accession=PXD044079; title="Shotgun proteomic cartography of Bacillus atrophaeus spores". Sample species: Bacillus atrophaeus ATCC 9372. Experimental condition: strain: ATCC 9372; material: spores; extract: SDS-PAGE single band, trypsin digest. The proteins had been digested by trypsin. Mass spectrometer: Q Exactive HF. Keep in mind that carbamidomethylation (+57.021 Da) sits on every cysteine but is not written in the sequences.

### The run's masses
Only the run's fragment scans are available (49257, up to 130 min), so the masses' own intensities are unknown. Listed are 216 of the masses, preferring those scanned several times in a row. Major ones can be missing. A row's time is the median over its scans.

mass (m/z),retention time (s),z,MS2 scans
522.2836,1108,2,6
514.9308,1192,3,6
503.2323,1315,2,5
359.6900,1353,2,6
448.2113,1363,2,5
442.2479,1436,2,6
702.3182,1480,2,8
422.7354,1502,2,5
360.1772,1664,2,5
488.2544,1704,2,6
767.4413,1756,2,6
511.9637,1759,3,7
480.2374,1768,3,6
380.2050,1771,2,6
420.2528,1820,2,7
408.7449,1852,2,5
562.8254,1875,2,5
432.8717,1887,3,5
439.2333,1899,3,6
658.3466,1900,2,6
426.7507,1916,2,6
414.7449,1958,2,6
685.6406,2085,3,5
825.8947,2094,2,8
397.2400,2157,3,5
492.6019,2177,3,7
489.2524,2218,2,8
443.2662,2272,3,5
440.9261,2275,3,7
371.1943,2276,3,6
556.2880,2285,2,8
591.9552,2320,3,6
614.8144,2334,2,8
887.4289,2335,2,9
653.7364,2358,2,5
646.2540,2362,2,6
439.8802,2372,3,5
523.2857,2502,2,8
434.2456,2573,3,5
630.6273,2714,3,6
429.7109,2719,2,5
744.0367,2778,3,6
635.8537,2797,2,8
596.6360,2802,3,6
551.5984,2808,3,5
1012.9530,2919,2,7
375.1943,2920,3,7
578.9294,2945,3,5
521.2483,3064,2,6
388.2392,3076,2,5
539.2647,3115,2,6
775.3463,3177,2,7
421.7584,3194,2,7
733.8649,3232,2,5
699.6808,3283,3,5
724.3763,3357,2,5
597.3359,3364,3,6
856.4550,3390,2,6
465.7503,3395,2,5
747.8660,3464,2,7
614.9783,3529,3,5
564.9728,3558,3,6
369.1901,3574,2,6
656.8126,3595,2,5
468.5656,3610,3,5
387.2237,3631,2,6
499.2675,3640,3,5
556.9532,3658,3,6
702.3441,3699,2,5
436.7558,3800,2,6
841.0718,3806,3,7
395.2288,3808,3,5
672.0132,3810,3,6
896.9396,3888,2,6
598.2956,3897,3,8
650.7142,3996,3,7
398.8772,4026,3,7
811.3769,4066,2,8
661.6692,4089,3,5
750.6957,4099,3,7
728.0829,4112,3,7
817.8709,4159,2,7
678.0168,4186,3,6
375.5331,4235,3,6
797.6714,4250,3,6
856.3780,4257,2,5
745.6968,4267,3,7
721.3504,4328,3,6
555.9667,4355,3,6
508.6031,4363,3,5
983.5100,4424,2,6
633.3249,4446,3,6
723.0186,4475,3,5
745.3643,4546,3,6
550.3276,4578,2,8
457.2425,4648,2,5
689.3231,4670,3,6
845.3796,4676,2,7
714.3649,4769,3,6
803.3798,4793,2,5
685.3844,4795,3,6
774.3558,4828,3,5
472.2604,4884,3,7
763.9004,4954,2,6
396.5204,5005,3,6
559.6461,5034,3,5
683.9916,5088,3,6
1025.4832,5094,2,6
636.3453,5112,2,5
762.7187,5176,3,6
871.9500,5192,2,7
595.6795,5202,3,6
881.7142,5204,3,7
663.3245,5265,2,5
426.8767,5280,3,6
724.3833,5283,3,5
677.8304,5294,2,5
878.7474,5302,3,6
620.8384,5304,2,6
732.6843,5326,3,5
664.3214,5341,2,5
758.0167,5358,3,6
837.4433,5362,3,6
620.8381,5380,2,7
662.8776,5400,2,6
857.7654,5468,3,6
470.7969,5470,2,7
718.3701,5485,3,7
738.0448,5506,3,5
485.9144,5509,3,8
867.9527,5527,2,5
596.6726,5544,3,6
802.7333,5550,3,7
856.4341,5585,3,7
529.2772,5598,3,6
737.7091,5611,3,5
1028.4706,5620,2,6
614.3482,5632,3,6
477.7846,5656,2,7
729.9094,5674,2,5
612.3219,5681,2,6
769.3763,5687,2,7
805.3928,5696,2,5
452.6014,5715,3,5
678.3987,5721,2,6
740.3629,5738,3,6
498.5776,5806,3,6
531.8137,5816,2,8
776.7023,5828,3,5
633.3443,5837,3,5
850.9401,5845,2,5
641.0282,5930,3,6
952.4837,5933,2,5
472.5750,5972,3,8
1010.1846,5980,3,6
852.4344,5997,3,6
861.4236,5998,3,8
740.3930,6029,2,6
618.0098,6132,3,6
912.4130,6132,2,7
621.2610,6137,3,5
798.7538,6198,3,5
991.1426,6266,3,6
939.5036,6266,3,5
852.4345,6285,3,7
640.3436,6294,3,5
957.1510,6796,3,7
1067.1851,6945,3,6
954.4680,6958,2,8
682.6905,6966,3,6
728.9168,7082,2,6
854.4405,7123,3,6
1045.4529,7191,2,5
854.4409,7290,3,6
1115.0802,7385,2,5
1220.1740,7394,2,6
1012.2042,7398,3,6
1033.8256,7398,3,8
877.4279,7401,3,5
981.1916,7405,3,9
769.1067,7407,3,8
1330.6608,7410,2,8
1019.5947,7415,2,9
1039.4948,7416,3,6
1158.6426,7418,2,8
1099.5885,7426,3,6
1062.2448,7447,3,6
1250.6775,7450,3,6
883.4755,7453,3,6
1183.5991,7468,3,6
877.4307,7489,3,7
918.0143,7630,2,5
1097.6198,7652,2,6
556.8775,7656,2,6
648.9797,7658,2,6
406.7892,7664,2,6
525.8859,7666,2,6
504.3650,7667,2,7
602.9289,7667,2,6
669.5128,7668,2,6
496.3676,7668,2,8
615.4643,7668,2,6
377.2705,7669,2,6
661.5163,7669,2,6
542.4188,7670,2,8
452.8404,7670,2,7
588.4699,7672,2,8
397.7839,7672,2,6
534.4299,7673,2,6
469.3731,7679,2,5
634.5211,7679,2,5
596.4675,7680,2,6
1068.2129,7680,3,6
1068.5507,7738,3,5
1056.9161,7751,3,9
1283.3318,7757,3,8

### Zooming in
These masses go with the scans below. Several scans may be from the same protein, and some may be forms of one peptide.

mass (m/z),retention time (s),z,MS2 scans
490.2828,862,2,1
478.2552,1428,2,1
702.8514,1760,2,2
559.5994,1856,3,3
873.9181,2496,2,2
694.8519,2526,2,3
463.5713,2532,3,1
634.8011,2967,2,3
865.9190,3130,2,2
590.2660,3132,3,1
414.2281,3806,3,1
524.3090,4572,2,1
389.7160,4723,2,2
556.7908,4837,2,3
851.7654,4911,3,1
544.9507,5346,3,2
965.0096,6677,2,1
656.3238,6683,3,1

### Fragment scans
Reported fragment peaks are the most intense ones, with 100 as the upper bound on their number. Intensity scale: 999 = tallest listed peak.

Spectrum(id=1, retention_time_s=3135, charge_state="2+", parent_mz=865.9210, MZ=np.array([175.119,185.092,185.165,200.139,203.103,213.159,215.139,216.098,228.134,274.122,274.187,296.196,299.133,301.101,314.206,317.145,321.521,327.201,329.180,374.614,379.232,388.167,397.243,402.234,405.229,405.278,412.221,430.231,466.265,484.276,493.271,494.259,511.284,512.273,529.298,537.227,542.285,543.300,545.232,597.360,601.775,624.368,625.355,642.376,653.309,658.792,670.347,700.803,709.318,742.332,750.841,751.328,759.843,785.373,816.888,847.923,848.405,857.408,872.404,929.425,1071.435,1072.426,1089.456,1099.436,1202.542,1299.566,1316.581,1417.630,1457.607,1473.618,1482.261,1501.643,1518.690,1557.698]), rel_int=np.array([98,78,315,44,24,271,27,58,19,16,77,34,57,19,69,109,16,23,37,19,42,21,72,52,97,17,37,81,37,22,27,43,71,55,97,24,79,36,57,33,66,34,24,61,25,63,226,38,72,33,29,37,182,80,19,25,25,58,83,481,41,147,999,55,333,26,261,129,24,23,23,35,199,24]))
Best match: VITTNICGSDQHMVR - very high
Protein: Dehydrogenase (BATR1942_18190, A0ABM5M369)
Matched peaks:
175.119  y(1)
185.092  int(TT-H2O)
185.165  a(2)
200.139  int(NI-CO)
203.103  int(TT)
213.159  b(2)
215.139  int(IT)
216.098  int(TN)
228.134  int(NI)
274.122  int(IC)
274.187  y(2)
296.196  b(3)-H2O
299.133  int(TTN-H2O)
314.206  b(3)
317.145  int(TTN)
329.180  int(TNI)
388.167  int(NIC)
397.243  b(4)-H2O
405.229  y(3)
430.231  int(ITTN)
511.284  b(5)-H2O
512.273  b(5)-NH3
529.298  b(5)
542.285  y(4)
545.232  y(9)²⁺
601.775  y(10)²⁺
624.368  b(6)-H2O
625.355  b(6)-NH3
642.376  b(6)
658.792  y(11)²⁺
670.347  y(5)
700.803  y(12)-NH3²⁺
709.318  y(12)²⁺
750.841  y(13)-H2O²⁺
751.328  y(13)-NH3²⁺
759.843  y(13)²⁺
785.373  y(6)
857.408  precursor-NH3²⁺
872.404  y(7)
929.425  y(8)
1071.435  y(9)-H2O
1072.426  y(9)-NH3
1089.456  y(9)
1202.542  y(10)
1299.566  y(11)-NH3
1316.581  y(11)
1417.630  y(12)
1501.643  y(13)-NH3
1518.690  y(13)

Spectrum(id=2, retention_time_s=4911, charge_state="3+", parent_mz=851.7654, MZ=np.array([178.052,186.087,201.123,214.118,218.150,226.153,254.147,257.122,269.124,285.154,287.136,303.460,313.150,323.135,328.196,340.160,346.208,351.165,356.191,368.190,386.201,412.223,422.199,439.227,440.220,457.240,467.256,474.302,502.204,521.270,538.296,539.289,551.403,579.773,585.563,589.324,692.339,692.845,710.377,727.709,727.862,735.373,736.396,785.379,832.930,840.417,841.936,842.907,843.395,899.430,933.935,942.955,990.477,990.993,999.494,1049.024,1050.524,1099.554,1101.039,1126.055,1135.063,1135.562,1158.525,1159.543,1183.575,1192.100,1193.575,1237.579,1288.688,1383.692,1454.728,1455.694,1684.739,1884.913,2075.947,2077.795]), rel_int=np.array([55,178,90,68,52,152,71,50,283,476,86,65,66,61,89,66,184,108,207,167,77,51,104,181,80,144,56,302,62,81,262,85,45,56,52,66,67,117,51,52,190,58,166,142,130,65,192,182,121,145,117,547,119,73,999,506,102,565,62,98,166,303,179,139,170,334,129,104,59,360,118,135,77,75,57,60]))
Best match: AVNATVISLDDAPKGYSDFDKGAAK - very high
Protein: Dehydrogenase (BATR1942_18190, A0ABM5M369)
Matched peaks:
186.087  int(NA)
201.123  y(2)-NH3
214.118  int(VN)
218.150  y(2)
226.153  int(PK)
269.124  int(NAT-H2O)
285.154  b(3)
287.136  int(NAT)
328.196  y(4)-H2O
346.208  y(4)
356.191  b(4)
386.201  int(VNAT)
439.227  b(5)-H2O
440.220  b(5)-NH3
457.240  b(5)
474.302  y(5)
538.296  b(6)-H2O
539.289  b(6)-NH3
579.773  y(11)²⁺
589.324  y(6)
692.339  y(13)²⁺
727.862  y(14)²⁺
736.396  y(7)
785.379  y(15)²⁺
842.907  y(16)²⁺
899.430  y(17)²⁺
933.935  y(18)-H2O²⁺
942.955  y(18)²⁺
990.477  y(19)-H2O²⁺
990.993  y(19)-NH3²⁺
999.494  y(19)²⁺
1049.024  y(20)²⁺
1099.554  b(11)
1126.055  y(22)-H2O²⁺
1135.063  y(22)²⁺
1135.562  y(22)²⁺ M+1
1158.525  y(11)
1183.575  y(23)-NH3²⁺
1192.100  y(23)²⁺
1383.692  y(13)
1454.728  y(14)
1884.913  y(18)

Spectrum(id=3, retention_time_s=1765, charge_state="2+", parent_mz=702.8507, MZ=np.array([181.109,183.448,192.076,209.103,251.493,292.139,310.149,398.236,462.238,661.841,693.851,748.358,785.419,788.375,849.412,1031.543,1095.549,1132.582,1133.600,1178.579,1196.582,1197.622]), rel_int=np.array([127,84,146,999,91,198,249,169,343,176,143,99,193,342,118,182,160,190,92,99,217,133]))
Best match: AHTFVTGQTPAM(+15.99)K - high
Protein: Dehydrogenase (BATR1942_18190, A0ABM5M369)
Matched peaks:
181.109  a(2)
209.103  b(2)
292.139  b(3)-H2O
310.149  b(3)
398.236  y(4)-CH4SO
462.238  y(4)
693.851  precursor-H2O²⁺
748.358  y(7)
785.419  y(8)-CH4SO
849.412  y(8)
1095.549  y(10)
1178.579  y(11)-H2O

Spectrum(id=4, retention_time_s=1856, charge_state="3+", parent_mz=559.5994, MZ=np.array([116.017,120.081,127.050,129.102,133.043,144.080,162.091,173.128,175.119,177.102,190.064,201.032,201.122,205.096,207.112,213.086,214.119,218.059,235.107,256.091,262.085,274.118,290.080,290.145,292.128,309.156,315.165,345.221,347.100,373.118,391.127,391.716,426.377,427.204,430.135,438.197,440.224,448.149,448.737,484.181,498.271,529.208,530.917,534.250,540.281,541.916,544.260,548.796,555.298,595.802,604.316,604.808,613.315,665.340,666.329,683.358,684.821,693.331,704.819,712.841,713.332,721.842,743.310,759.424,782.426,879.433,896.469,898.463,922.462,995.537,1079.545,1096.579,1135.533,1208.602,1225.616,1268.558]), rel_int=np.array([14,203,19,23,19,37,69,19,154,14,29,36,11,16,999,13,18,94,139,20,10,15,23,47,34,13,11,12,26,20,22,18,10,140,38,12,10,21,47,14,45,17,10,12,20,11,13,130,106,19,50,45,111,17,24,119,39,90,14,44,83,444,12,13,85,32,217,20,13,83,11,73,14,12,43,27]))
Best match: SFGCETVNVQKHDR - very high
Protein: Dehydrogenase (BATR1942_18190, A0ABM5M369)
Matched peaks:
120.081  imm(F)
133.043  imm(C(cam))
173.128  int(TV-CO)
175.119  y(1)
177.102  int(FG-CO)
190.064  int(GC-CO)
201.122  int(TV)
205.096  int(FG)
207.112  a(2)
214.119  int(VN)
218.059  int(GC)
235.107  b(2)
262.085  int(CE-CO)
274.118  b(3)-H2O
290.080  int(CE)
290.145  y(2)
292.128  b(3)
315.165  int(TVN)
347.100  int(GCE)
373.118  int(CET-H2O)
391.127  int(CET)
391.716  y(6)²⁺
427.204  y(3)
440.224  y(7)-NH3²⁺
448.149  int(GCET)
448.737  y(7)²⁺
498.271  y(8)²⁺
540.281  y(9)-NH3²⁺
548.796  y(9)²⁺
555.298  y(4)
604.316  y(10)-H2O²⁺
604.808  y(10)-NH3²⁺
613.315  y(10)²⁺
665.340  y(5)-H2O
666.329  y(5)-NH3
683.358  y(5)
684.821  y(11)-NH3²⁺
693.331  y(11)²⁺
712.841  y(12)-H2O²⁺
713.332  y(12)-NH3²⁺
721.842  y(12)²⁺
782.426  y(6)
879.433  y(7)-NH3
896.469  y(7)
995.537  y(8)
1096.579  y(9)
1208.602  y(10)-NH3
1225.616  y(10)

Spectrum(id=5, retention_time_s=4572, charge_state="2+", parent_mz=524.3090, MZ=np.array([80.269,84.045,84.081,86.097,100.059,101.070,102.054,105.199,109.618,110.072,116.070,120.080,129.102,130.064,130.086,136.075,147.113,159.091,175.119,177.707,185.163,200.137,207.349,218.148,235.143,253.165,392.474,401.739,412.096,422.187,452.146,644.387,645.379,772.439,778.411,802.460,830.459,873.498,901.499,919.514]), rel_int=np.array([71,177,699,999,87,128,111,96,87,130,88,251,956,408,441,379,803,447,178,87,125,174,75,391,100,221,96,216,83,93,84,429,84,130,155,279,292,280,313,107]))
Best match: IRFGLGWAK - very high
Protein: Dehydrogenase (BATR1942_18190, A0ABM5M369)
Matched peaks:
84.081  imm(K-NH3)
86.097  imm(L/I)
120.080  imm(F)
129.102  y(1)-H2O
130.086  y(1)-NH3
147.113  y(1)
159.091  imm(W)
200.137  y(2)-H2O
218.148  y(2)
253.165  b(2)-NH3
644.387  b(6)
778.411  y(7)
830.459  b(7)
873.498  a(8)
901.499  b(8)

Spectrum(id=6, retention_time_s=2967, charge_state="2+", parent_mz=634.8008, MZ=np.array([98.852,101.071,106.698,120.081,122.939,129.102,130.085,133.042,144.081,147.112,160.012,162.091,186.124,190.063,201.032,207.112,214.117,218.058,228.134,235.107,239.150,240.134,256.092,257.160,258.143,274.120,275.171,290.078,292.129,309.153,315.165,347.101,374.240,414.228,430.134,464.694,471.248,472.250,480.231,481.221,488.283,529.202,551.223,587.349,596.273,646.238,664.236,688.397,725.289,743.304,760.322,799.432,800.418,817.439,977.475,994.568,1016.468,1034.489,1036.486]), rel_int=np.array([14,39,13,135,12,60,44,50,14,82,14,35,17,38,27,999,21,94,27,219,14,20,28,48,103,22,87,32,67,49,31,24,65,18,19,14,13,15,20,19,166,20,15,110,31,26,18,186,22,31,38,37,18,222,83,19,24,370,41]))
Relative to scan 4, the neutral mass is about 408.19 Da lighter. Recurring here: scan 4's b(2) and b(3). Shifted by that mass: that scan's y(4) to 147.112 (y(1) here), y(5) to 275.171 (y(2) here), y(6) to 374.240 (y(3) here), y(7) to 488.283 (y(4) here), y(8) to 587.349 (y(5) here).
Best match: SFGCETVNVQK - very high
Protein: Dehydrogenase (BATR1942_18190, A0ABM5M369)
Matched peaks:
101.071  imm(Q)
120.081  imm(F)
129.102  y(1)-H2O
130.085  y(1)-NH3
133.042  imm(C(cam))
147.112  y(1)
186.124  int(VN-CO)
190.063  int(GC-CO)
207.112  a(2)
214.117  int(VN)
218.058  int(GC)
228.134  int(VQ)
235.107  b(2)
257.160  y(2)-H2O
258.143  y(2)-NH3
274.120  b(3)-H2O
275.171  y(2)
290.078  int(CE)
292.129  b(3)
315.165  int(TVN)
347.101  int(GCE)
374.240  y(3)
480.231  y(8)-H2O²⁺
488.283  y(4)
587.349  y(5)
664.236  b(6)-H2O
688.397  y(6)
799.432  y(7)-H2O
800.418  y(7)-NH3
817.439  y(7)
977.475  y(8)
1034.489  y(9)

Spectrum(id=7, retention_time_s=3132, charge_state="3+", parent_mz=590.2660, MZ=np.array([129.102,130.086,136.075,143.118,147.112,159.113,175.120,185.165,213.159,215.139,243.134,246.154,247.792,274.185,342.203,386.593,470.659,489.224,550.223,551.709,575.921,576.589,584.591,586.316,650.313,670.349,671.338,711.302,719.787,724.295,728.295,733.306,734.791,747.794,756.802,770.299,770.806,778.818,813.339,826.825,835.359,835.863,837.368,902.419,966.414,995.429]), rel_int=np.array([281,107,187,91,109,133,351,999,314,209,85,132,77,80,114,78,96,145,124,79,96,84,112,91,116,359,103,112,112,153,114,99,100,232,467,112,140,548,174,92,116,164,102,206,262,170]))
Best match: VITTNICGSDQHMVR with a calcium ion in place of two protons (+37.947 Da) (unlocalised) - low
Protein: Dehydrogenase (BATR1942_18190, A0ABM5M369), if the peptide is right
Matched peaks:
175.120  y(1)
185.165  a(2)
213.159  b(2)
274.185  y(2)
584.591  precursor-NH3³⁺
670.349  y(5)
719.787  y(12)-NH3²⁺
728.295  y(12)²⁺
770.299  y(13)-NH3²⁺
770.806  y(13)-NH3²⁺ M+1
778.818  y(13)²⁺
835.359  y(14)²⁺
835.863  y(14)²⁺ M+1

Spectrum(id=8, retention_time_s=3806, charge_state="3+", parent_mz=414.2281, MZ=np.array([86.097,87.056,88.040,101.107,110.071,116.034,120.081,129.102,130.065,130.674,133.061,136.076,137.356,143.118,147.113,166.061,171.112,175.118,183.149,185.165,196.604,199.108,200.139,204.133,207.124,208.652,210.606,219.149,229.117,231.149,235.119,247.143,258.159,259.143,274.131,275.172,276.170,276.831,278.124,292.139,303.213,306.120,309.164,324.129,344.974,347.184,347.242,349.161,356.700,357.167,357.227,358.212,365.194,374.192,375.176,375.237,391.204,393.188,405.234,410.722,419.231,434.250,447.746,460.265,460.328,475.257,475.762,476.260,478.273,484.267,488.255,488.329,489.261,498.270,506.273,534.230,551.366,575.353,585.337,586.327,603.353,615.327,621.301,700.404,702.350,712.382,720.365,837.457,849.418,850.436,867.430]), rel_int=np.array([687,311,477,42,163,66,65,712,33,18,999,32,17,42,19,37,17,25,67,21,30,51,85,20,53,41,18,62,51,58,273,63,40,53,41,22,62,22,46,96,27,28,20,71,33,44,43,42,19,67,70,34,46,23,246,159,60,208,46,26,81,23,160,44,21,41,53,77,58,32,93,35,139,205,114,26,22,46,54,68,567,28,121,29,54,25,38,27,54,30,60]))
Best match: KFVIDPHGTLN - very high
Protein: Dehydrogenase (BATR1942_18190, A0ABM5M369)
Matched peaks:
86.097  imm(L/I)
87.056  imm(N)
88.040  imm(D)
101.107  a(1)
110.071  imm(H)
116.034  y(1)-NH3
120.081  imm(F)
133.061  y(1)
207.124  int(PH-CO)
219.149  int(FV-CO)
229.117  y(2)-NH3
235.119  int(PH)
247.143  int(FV)
258.159  b(2)-H2O
259.143  b(2)-NH3
276.170  b(2)
292.139  int(PHG)
347.242  a(3)
357.227  b(3)-H2O
358.212  b(3)-NH3
375.237  b(3)
393.188  int(PHGT)
410.722  b(7)-NH3²⁺
419.231  b(7)²⁺
447.746  b(8)²⁺
460.328  a(4)
475.257  int(FVID)
488.329  b(4)
489.261  b(9)-H2O²⁺
498.270  b(9)²⁺
506.273  int(PHGTL)
575.353  a(5)
585.337  b(5)-H2O
586.327  b(5)-NH3
603.353  b(5)
621.301  y(6)-NH3
700.404  b(6)
837.457  b(7)
849.418  y(8)-NH3

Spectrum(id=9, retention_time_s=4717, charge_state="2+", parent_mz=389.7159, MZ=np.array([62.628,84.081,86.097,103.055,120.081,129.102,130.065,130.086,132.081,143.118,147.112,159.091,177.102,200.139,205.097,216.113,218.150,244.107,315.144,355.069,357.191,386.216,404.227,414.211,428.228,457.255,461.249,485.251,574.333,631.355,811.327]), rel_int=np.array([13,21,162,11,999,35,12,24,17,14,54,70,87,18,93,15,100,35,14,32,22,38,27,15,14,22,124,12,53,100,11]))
Best match: FGLGWAK - very high
Protein: Dehydrogenase (BATR1942_18190, A0ABM5M369)
Matched peaks:
84.081  imm(K-NH3)
86.097  imm(L/I)
120.081  imm(F)
129.102  y(1)-H2O
130.086  y(1)-NH3
147.112  y(1)
159.091  imm(W)
177.102  a(2)
200.139  y(2)-H2O
205.097  b(2)
216.113  int(GW-CO)
218.150  y(2)
244.107  int(GW)
315.144  int(GWA)
357.191  b(4)-H2O
386.216  y(3)-H2O
404.227  y(3)
414.211  int(GLGW)
428.228  int(LGWA)
461.249  y(4)
574.333  y(5)
631.355  y(6)

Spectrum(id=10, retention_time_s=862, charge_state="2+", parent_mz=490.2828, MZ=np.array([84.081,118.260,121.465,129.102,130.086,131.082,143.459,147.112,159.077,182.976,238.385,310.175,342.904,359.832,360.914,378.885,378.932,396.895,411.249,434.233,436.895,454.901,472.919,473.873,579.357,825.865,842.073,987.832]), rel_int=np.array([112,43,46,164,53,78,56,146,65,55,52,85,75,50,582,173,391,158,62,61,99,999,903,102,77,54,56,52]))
Best match: SANKAVVYK - high
Protein: Dehydrogenase (BATR1942_18190, A0ABM5M369)
Matched peaks:
84.081  imm(K-NH3)
129.102  y(1)-H2O
130.086  y(1)-NH3
131.082  a(2)
147.112  y(1)
159.077  b(2)
310.175  y(2)
411.249  y(7)²⁺
579.357  y(5)

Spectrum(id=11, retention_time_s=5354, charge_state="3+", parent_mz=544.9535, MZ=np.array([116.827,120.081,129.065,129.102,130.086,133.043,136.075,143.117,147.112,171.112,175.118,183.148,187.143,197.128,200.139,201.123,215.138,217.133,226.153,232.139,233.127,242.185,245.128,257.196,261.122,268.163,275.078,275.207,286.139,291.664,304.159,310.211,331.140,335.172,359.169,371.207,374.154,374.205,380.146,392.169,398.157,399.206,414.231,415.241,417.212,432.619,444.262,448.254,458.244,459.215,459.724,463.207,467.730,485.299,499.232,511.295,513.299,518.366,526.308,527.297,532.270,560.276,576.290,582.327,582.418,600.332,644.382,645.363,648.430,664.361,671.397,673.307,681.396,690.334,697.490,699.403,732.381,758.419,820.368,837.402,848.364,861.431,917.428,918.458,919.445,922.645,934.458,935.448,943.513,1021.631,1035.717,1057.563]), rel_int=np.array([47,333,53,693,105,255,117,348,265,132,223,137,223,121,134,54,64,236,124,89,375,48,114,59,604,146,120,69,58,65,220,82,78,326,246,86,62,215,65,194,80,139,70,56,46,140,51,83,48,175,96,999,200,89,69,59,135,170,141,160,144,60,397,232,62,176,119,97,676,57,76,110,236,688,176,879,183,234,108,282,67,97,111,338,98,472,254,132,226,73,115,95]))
Best match: KGDIVSVPFNIACGR - very high
Protein: Dehydrogenase (BATR1942_18190, A0ABM5M369)
Matched peaks:
120.081  imm(F)
133.043  imm(C(cam))
175.118  y(1)
232.139  y(2)
286.139  int(GDI)
291.664  b(6)-H2O²⁺
359.169  int(PFN)
392.169  y(3)
414.231  b(4)
459.215  y(8)-NH3²⁺
463.207  y(4)
467.730  y(8)²⁺
513.299  b(5)
576.290  y(5)
582.327  b(6)-H2O
600.332  b(6)
673.307  y(6)-NH3
681.396  b(7)-H2O
690.334  y(6)
699.403  b(7)
820.368  y(7)-NH3
837.402  y(7)
917.428  y(8)-NH3
934.458  y(8)
943.513  b(9)
1057.563  b(10)

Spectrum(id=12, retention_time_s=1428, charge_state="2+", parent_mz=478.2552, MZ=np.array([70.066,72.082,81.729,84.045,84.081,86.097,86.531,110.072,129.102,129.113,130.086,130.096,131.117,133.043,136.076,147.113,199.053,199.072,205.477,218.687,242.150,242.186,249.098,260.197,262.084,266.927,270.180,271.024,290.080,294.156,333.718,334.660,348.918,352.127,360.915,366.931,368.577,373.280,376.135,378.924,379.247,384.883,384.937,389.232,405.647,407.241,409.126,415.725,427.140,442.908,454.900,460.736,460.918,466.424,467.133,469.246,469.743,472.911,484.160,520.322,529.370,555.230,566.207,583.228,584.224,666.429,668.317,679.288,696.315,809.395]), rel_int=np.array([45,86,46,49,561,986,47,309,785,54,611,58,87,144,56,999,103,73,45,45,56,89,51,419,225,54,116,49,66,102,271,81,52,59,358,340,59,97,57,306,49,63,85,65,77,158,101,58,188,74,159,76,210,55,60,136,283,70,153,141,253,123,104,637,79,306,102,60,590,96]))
Best match: CEHGVILK - very high
Protein: Dehydrogenase (BATR1942_18190, A0ABM5M369)
Matched peaks:
72.082  imm(V)
84.045  imm(E-H2O)
84.081  imm(K-NH3)
86.097  imm(L/I)
110.072  imm(H)
129.102  y(1)-H2O
130.086  y(1)-NH3
133.043  a(1)
147.113  y(1)
242.186  y(2)-H2O
260.197  y(2)
262.084  a(2)
270.180  int(GVI)
290.080  b(2)
294.156  int(HGV)
333.718  y(6)²⁺
373.280  y(3)
389.232  y(7)-H2O²⁺
407.241  int(HGVI)
409.126  b(3)-H2O
427.140  b(3)
469.246  precursor-H2O²⁺
469.743  precursor-NH3²⁺
484.160  b(4)
529.370  y(5)
555.230  a(5)
583.228  b(5)
666.429  y(6)
668.317  a(6)
696.315  b(6)
809.395  b(7)

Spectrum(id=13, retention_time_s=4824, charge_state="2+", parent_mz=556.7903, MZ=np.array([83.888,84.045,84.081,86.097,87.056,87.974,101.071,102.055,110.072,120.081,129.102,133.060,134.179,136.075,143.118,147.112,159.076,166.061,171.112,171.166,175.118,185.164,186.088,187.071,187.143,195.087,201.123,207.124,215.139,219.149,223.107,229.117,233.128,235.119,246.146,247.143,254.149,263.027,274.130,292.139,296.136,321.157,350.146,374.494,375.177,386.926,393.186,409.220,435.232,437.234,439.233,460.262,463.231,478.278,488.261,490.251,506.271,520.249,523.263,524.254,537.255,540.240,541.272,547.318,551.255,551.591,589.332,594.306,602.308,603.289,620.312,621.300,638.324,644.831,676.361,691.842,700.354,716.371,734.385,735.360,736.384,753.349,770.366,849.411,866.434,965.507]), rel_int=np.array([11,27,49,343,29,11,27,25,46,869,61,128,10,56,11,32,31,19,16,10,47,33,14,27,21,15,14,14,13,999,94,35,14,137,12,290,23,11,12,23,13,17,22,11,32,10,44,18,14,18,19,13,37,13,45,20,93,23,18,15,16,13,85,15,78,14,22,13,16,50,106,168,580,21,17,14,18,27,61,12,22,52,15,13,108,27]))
Best match: FVIDPHGTLN - very high
Protein: Dehydrogenase (BATR1942_18190, A0ABM5M369)
Matched peaks:
86.097  imm(L/I)
87.056  imm(N)
110.072  imm(H)
120.081  imm(F)
133.060  y(1)
159.076  int(GT)
187.143  int(TL-CO)
195.087  int(HG)
207.124  int(PH-CO)
215.139  int(TL)
219.149  a(2)
229.117  y(2)-NH3
235.119  int(PH)
246.146  y(2)
247.143  b(2)
292.139  int(PHG)
296.136  int(HGT)
350.146  int(DPH)
393.186  int(PHGT)
409.220  int(HGTL)
463.231  int(IDPH)
506.271  int(PHGTL)
523.263  y(5)-H2O
541.272  y(5)
620.312  y(6)-H2O
621.300  y(6)-NH3
638.324  y(6)
753.349  y(7)
866.434  y(8)
965.507  y(9)

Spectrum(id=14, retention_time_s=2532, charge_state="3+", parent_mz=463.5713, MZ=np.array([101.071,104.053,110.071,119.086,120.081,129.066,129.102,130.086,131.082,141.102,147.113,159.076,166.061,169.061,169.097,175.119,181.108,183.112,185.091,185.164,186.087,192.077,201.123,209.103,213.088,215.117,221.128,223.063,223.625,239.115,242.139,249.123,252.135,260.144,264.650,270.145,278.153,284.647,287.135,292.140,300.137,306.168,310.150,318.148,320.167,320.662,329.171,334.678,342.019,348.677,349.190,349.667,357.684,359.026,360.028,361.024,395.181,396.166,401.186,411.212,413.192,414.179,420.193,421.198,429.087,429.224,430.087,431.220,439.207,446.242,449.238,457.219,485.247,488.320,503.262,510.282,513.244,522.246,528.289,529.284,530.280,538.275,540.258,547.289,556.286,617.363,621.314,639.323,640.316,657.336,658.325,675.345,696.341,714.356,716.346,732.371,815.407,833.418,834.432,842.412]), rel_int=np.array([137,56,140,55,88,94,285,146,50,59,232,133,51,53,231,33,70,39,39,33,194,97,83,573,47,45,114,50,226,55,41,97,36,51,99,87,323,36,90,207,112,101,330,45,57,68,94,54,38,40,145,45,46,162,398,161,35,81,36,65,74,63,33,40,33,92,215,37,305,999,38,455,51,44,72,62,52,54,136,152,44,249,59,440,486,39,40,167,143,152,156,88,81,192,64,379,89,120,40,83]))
Against scan 3, this peptide measures about 15.99 Da lighter. The peaks in common include that scan's b(2) and b(3). Moved by the same mass: scan 3's y(4) to 446.242, y(7) to 732.371, y(8) to 833.418.
Best match: AHTFVTGQTPAMK - very high
Protein: Dehydrogenase (BATR1942_18190, A0ABM5M369)
Matched peaks:
101.071  imm(Q)
104.053  imm(M)
110.071  imm(H)
120.081  imm(F)
129.102  y(1)-H2O
130.086  y(1)-NH3
131.082  int(TG-CO)
141.102  int(PA-CO)
147.113  y(1)
159.076  int(TG)
169.097  int(PA)
181.108  a(2)
183.112  int(VT-H2O)
186.087  int(GQ)
201.123  int(VT)
209.103  b(2)
221.128  int(TF-CO)
223.625  y(4)²⁺
239.115  int(HT)
249.123  int(TF)
252.135  int(TPA-H2O)
260.144  y(2)-H2O
270.145  int(TPA)
278.153  y(2)
287.135  int(TGQ)
292.140  b(3)-H2O
300.137  int(PAM)
310.150  b(3)
320.167  b(6)-H2O²⁺
329.171  b(6)²⁺
348.677  b(7)-H2O²⁺
349.190  y(3)
357.684  b(7)²⁺
401.186  int(TPAM)
429.224  a(4)
439.207  b(4)-H2O
446.242  y(4)
449.238  int(TFVT)
457.219  b(4)
485.247  int(HTFV)
528.289  a(5)
529.284  y(5)-H2O
538.275  b(5)-H2O
547.289  y(5)
556.286  b(5)
639.323  b(6)-H2O
657.336  b(6)
658.325  y(6)-NH3
675.345  y(6)
696.341  b(7)-H2O
714.356  b(7)
732.371  y(7)
815.407  y(8)-H2O
833.418  y(8)
842.412  b(8)

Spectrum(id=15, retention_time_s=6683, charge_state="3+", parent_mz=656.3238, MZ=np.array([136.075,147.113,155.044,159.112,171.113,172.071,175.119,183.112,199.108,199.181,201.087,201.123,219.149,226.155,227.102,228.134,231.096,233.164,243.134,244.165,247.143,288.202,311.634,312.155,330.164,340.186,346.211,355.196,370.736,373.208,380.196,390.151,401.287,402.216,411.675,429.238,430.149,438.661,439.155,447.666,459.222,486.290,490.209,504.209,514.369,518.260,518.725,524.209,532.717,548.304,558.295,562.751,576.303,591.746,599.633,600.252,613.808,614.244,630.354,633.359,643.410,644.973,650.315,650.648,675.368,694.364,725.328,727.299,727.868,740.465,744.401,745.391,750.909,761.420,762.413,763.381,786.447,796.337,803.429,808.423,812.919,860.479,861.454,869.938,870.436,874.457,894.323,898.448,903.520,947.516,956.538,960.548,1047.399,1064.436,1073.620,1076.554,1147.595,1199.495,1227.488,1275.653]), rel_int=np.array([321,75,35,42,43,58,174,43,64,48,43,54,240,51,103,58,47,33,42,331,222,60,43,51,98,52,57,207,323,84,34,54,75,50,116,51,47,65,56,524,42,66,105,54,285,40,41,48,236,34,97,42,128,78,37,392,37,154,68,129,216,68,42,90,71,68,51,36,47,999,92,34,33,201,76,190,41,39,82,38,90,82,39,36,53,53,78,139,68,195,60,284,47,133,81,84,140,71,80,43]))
Best match: GNGNVAVEDIGYPELILR + a calcium ion in place of two protons (+37.947 Da) (site open) - high
Protein: Dehydrogenase (BATR1942_18190, A0ABM5M369)
Matched peaks:
136.075  imm(Y)
155.044  b(2)-NH3
172.071  b(2)
175.119  y(1)
288.202  y(2)
340.186  int(PEL)
370.736  y(6)²⁺
401.287  y(3)
514.369  y(4)
613.808  y(10)²⁺
643.410  y(5)
650.315  precursor-H2O³⁺
650.648  precursor-NH3³⁺
727.868  y(12)²⁺
740.465  y(6)
763.381  y(13)²⁺
812.919  y(14)²⁺
869.938  y(15)²⁺
870.436  y(15)²⁺ M+1
894.323  b(9)
898.448  y(16)²⁺
903.520  y(7)
960.548  y(8)
1047.399  b(11)-NH3
1064.436  b(11)
1199.495  a(12)
1227.488  b(12)

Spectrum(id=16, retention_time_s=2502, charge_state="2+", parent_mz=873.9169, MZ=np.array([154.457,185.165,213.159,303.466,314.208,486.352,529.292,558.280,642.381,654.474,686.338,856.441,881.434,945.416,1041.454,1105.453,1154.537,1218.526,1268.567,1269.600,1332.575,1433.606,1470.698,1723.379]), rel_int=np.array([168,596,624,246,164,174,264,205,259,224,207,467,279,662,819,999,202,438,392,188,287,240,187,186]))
Relative to scan 1, the neutral mass is about 15.99 Da heavier. Shared peaks include scan 1's b(2), b(3), b(5) and b(6). Moved by the same mass: that scan's y(4) to 558.280, y(5) to 686.338, y(8) to 945.416, y(9) to 1105.453, y(10) to 1218.526.
Best match: VITTNICGSDQHM(+15.99)VR - very high
Protein: Dehydrogenase (BATR1942_18190, A0ABM5M369)
Matched peaks:
185.165  a(2)
213.159  b(2)
314.208  b(3)
529.292  b(5)
558.280  y(4)
642.381  b(6)
686.338  y(5)
945.416  y(8)
1041.454  y(9)-CH4SO
1105.453  y(9)
1154.537  y(10)-CH4SO
1218.526  y(10)
1332.575  y(11)
1433.606  y(12)

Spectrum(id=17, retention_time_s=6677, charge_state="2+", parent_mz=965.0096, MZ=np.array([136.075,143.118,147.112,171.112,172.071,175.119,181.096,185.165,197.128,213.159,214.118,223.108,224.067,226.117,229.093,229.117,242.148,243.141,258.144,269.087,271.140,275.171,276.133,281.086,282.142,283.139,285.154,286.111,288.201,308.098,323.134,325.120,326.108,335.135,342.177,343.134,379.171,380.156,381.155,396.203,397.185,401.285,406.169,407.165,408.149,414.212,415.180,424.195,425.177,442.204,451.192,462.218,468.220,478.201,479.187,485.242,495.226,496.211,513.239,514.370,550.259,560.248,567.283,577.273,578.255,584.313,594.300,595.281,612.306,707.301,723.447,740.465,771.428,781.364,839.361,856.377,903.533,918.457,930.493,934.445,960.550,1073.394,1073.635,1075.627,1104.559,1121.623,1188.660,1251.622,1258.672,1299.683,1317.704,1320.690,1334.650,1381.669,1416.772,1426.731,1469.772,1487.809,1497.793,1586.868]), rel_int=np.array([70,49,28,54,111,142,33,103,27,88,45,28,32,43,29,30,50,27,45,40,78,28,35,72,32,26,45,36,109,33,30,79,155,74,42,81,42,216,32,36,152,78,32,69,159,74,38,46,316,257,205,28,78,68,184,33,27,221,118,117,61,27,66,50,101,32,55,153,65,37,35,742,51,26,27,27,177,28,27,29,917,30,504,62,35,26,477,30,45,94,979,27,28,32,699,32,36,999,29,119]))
Relative to scan 15, the neutral mass is about 37.94 Da lighter. Shared peaks include scan 15's b(2), y(1), y(2), y(3), y(4), y(6), y(7) and y(8). Moved by the same mass: scan 15's b(9) to 856.377.
Best match: GNGNVAVEDIGYPELILR - very high
Protein: Dehydrogenase (BATR1942_18190, A0ABM5M369)
Matched peaks:
136.075  imm(Y)
143.118  int(VA-CO)
171.112  int(VA)
172.071  b(2)
175.119  y(1)
214.118  int(NV)
229.093  b(3)
229.117  int(VE)
271.140  int(GNV)
285.154  int(NVA)
288.201  y(2)
326.108  b(4)-NH3
342.177  int(GNVA)
343.134  b(4)
401.285  y(3)
414.212  a(5)
415.180  int(AVED)
424.195  b(5)-H2O
425.177  b(5)-NH3
442.204  b(5)
485.242  a(6)
495.226  b(6)-H2O
496.211  b(6)-NH3
513.239  b(6)
514.370  y(4)
584.313  a(7)
594.300  b(7)-H2O
595.281  b(7)-NH3
612.306  b(7)
740.465  y(6)
856.377  b(9)
903.533  y(7)
960.550  y(8)
1073.635  y(9)
1188.660  y(10)
1299.683  y(11)-H2O
1317.704  y(11)
1416.772  y(12)
1487.809  y(13)
1586.868  y(14)

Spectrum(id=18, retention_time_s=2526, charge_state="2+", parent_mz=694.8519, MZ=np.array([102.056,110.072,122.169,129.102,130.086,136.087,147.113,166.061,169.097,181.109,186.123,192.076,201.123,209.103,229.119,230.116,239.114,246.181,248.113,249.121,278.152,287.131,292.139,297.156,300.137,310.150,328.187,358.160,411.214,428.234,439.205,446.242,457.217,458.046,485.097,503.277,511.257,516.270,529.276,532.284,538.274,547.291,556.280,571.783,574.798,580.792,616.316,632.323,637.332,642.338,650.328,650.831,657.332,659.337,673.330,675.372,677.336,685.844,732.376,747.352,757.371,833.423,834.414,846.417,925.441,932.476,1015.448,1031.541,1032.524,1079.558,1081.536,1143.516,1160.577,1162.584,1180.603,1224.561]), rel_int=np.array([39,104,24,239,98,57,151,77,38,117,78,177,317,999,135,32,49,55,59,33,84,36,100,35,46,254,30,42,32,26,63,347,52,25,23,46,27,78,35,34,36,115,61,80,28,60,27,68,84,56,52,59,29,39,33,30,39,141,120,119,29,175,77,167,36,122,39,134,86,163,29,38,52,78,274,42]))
The same neutral mass as scan 14, at another charge and at about the same time. The peaks in common include that scan's b(5), b(6), y(1), y(2), y(4), y(5), y(7) and y(8).
Best match: AHTFVTGQTPAMK - very high
Protein: Dehydrogenase (BATR1942_18190, A0ABM5M369)
Matched peaks:
110.072  imm(H)
129.102  y(1)-H2O
130.086  y(1)-NH3
147.113  y(1)
169.097  int(PA)
181.109  a(2)
201.123  int(VT)
209.103  b(2)
239.114  int(HT)
249.121  int(TF)
278.152  y(2)
292.139  b(3)-H2O
300.137  int(PAM)
310.150  b(3)
428.234  y(4)-H2O
439.205  b(4)-H2O
446.242  y(4)
457.217  b(4)
529.276  y(5)-H2O
538.274  b(5)-H2O
547.291  y(5)
556.280  b(5)
650.328  y(12)-H2O²⁺
650.831  y(12)-NH3²⁺
657.332  b(6)
659.337  y(12)²⁺
685.844  precursor-H2O²⁺
732.376  y(7)
833.423  y(8)
925.441  b(9)-H2O
932.476  y(9)
1079.558  y(10)
1162.584  y(11)-H2O
1180.603  y(11)
1224.561  b(12)-H2O
Likely interfering peptide: DLEGKVDEEQVK, 2+, precursor 694.85. Ions: b(2) 229.119, y(2) 246.181, b(3) 358.160, y(5) 632.323, y(6) 747.352, b(7) 757.371, y(7) 846.417, y(9) 1031.541, b(10) 1143.516, y(10) 1160.577

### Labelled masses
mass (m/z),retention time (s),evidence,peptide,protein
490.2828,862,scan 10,SANKAVVYK,Dehydrogenase (A0ABM5M369)
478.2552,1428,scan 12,CEHGVILK,Dehydrogenase (A0ABM5M369)
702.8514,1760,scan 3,AHTFVTGQTPAM(+15.99)K,Dehydrogenase (A0ABM5M369)
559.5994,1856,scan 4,SFGCETVNVQKHDR,Dehydrogenase (A0ABM5M369)
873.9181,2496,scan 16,VITTNICGSDQHM(+15.99)VR,Dehydrogenase (A0ABM5M369)
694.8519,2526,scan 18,AHTFVTGQTPAMK,Dehydrogenase (A0ABM5M369)
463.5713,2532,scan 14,AHTFVTGQTPAMK,Dehydrogenase (A0ABM5M369)
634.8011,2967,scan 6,SFGCETVNVQK,Dehydrogenase (A0ABM5M369)
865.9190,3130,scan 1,VITTNICGSDQHMVR,Dehydrogenase (A0ABM5M369)
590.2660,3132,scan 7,"VITTNICGSDQHMVR, carrying a calcium ion in place of two protons (+37.947 Da) at an undetermined site (only a guess)","Dehydrogenase (A0ABM5M369), if the peptide is right"
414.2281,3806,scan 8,KFVIDPHGTLN,Dehydrogenase (A0ABM5M369)
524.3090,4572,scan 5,IRFGLGWAK,Dehydrogenase (A0ABM5M369)
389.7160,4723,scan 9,FGLGWAK,Dehydrogenase (A0ABM5M369)
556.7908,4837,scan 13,FVIDPHGTLN,Dehydrogenase (A0ABM5M369)
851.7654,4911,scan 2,AVNATVISLDDAPKGYSDFDKGAAK,Dehydrogenase (A0ABM5M369)
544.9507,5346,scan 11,KGDIVSVPFNIACGR,Dehydrogenase (A0ABM5M369)
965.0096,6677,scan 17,GNGNVAVEDIGYPELILR,Dehydrogenase (A0ABM5M369)
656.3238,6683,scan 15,"GNGNVAVEDIGYPELILR plus a calcium ion in place of two protons (+37.947 Da), site not determined",Dehydrogenase (A0ABM5M369)

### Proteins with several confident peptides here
- Scans 1, 2, 3, 4, 5, 6, 8, 9, 10, 11, 12, 13, 14, 15, 16, 17 and 18: 13 peptides of Dehydrogenase (BATR1942_18190, A0ABM5M369). These scans cover residues 2-28, 42-64, 95-109, 238-251, 328-349 and 368-403 of its 403 residues. Scan 7 may belong here too.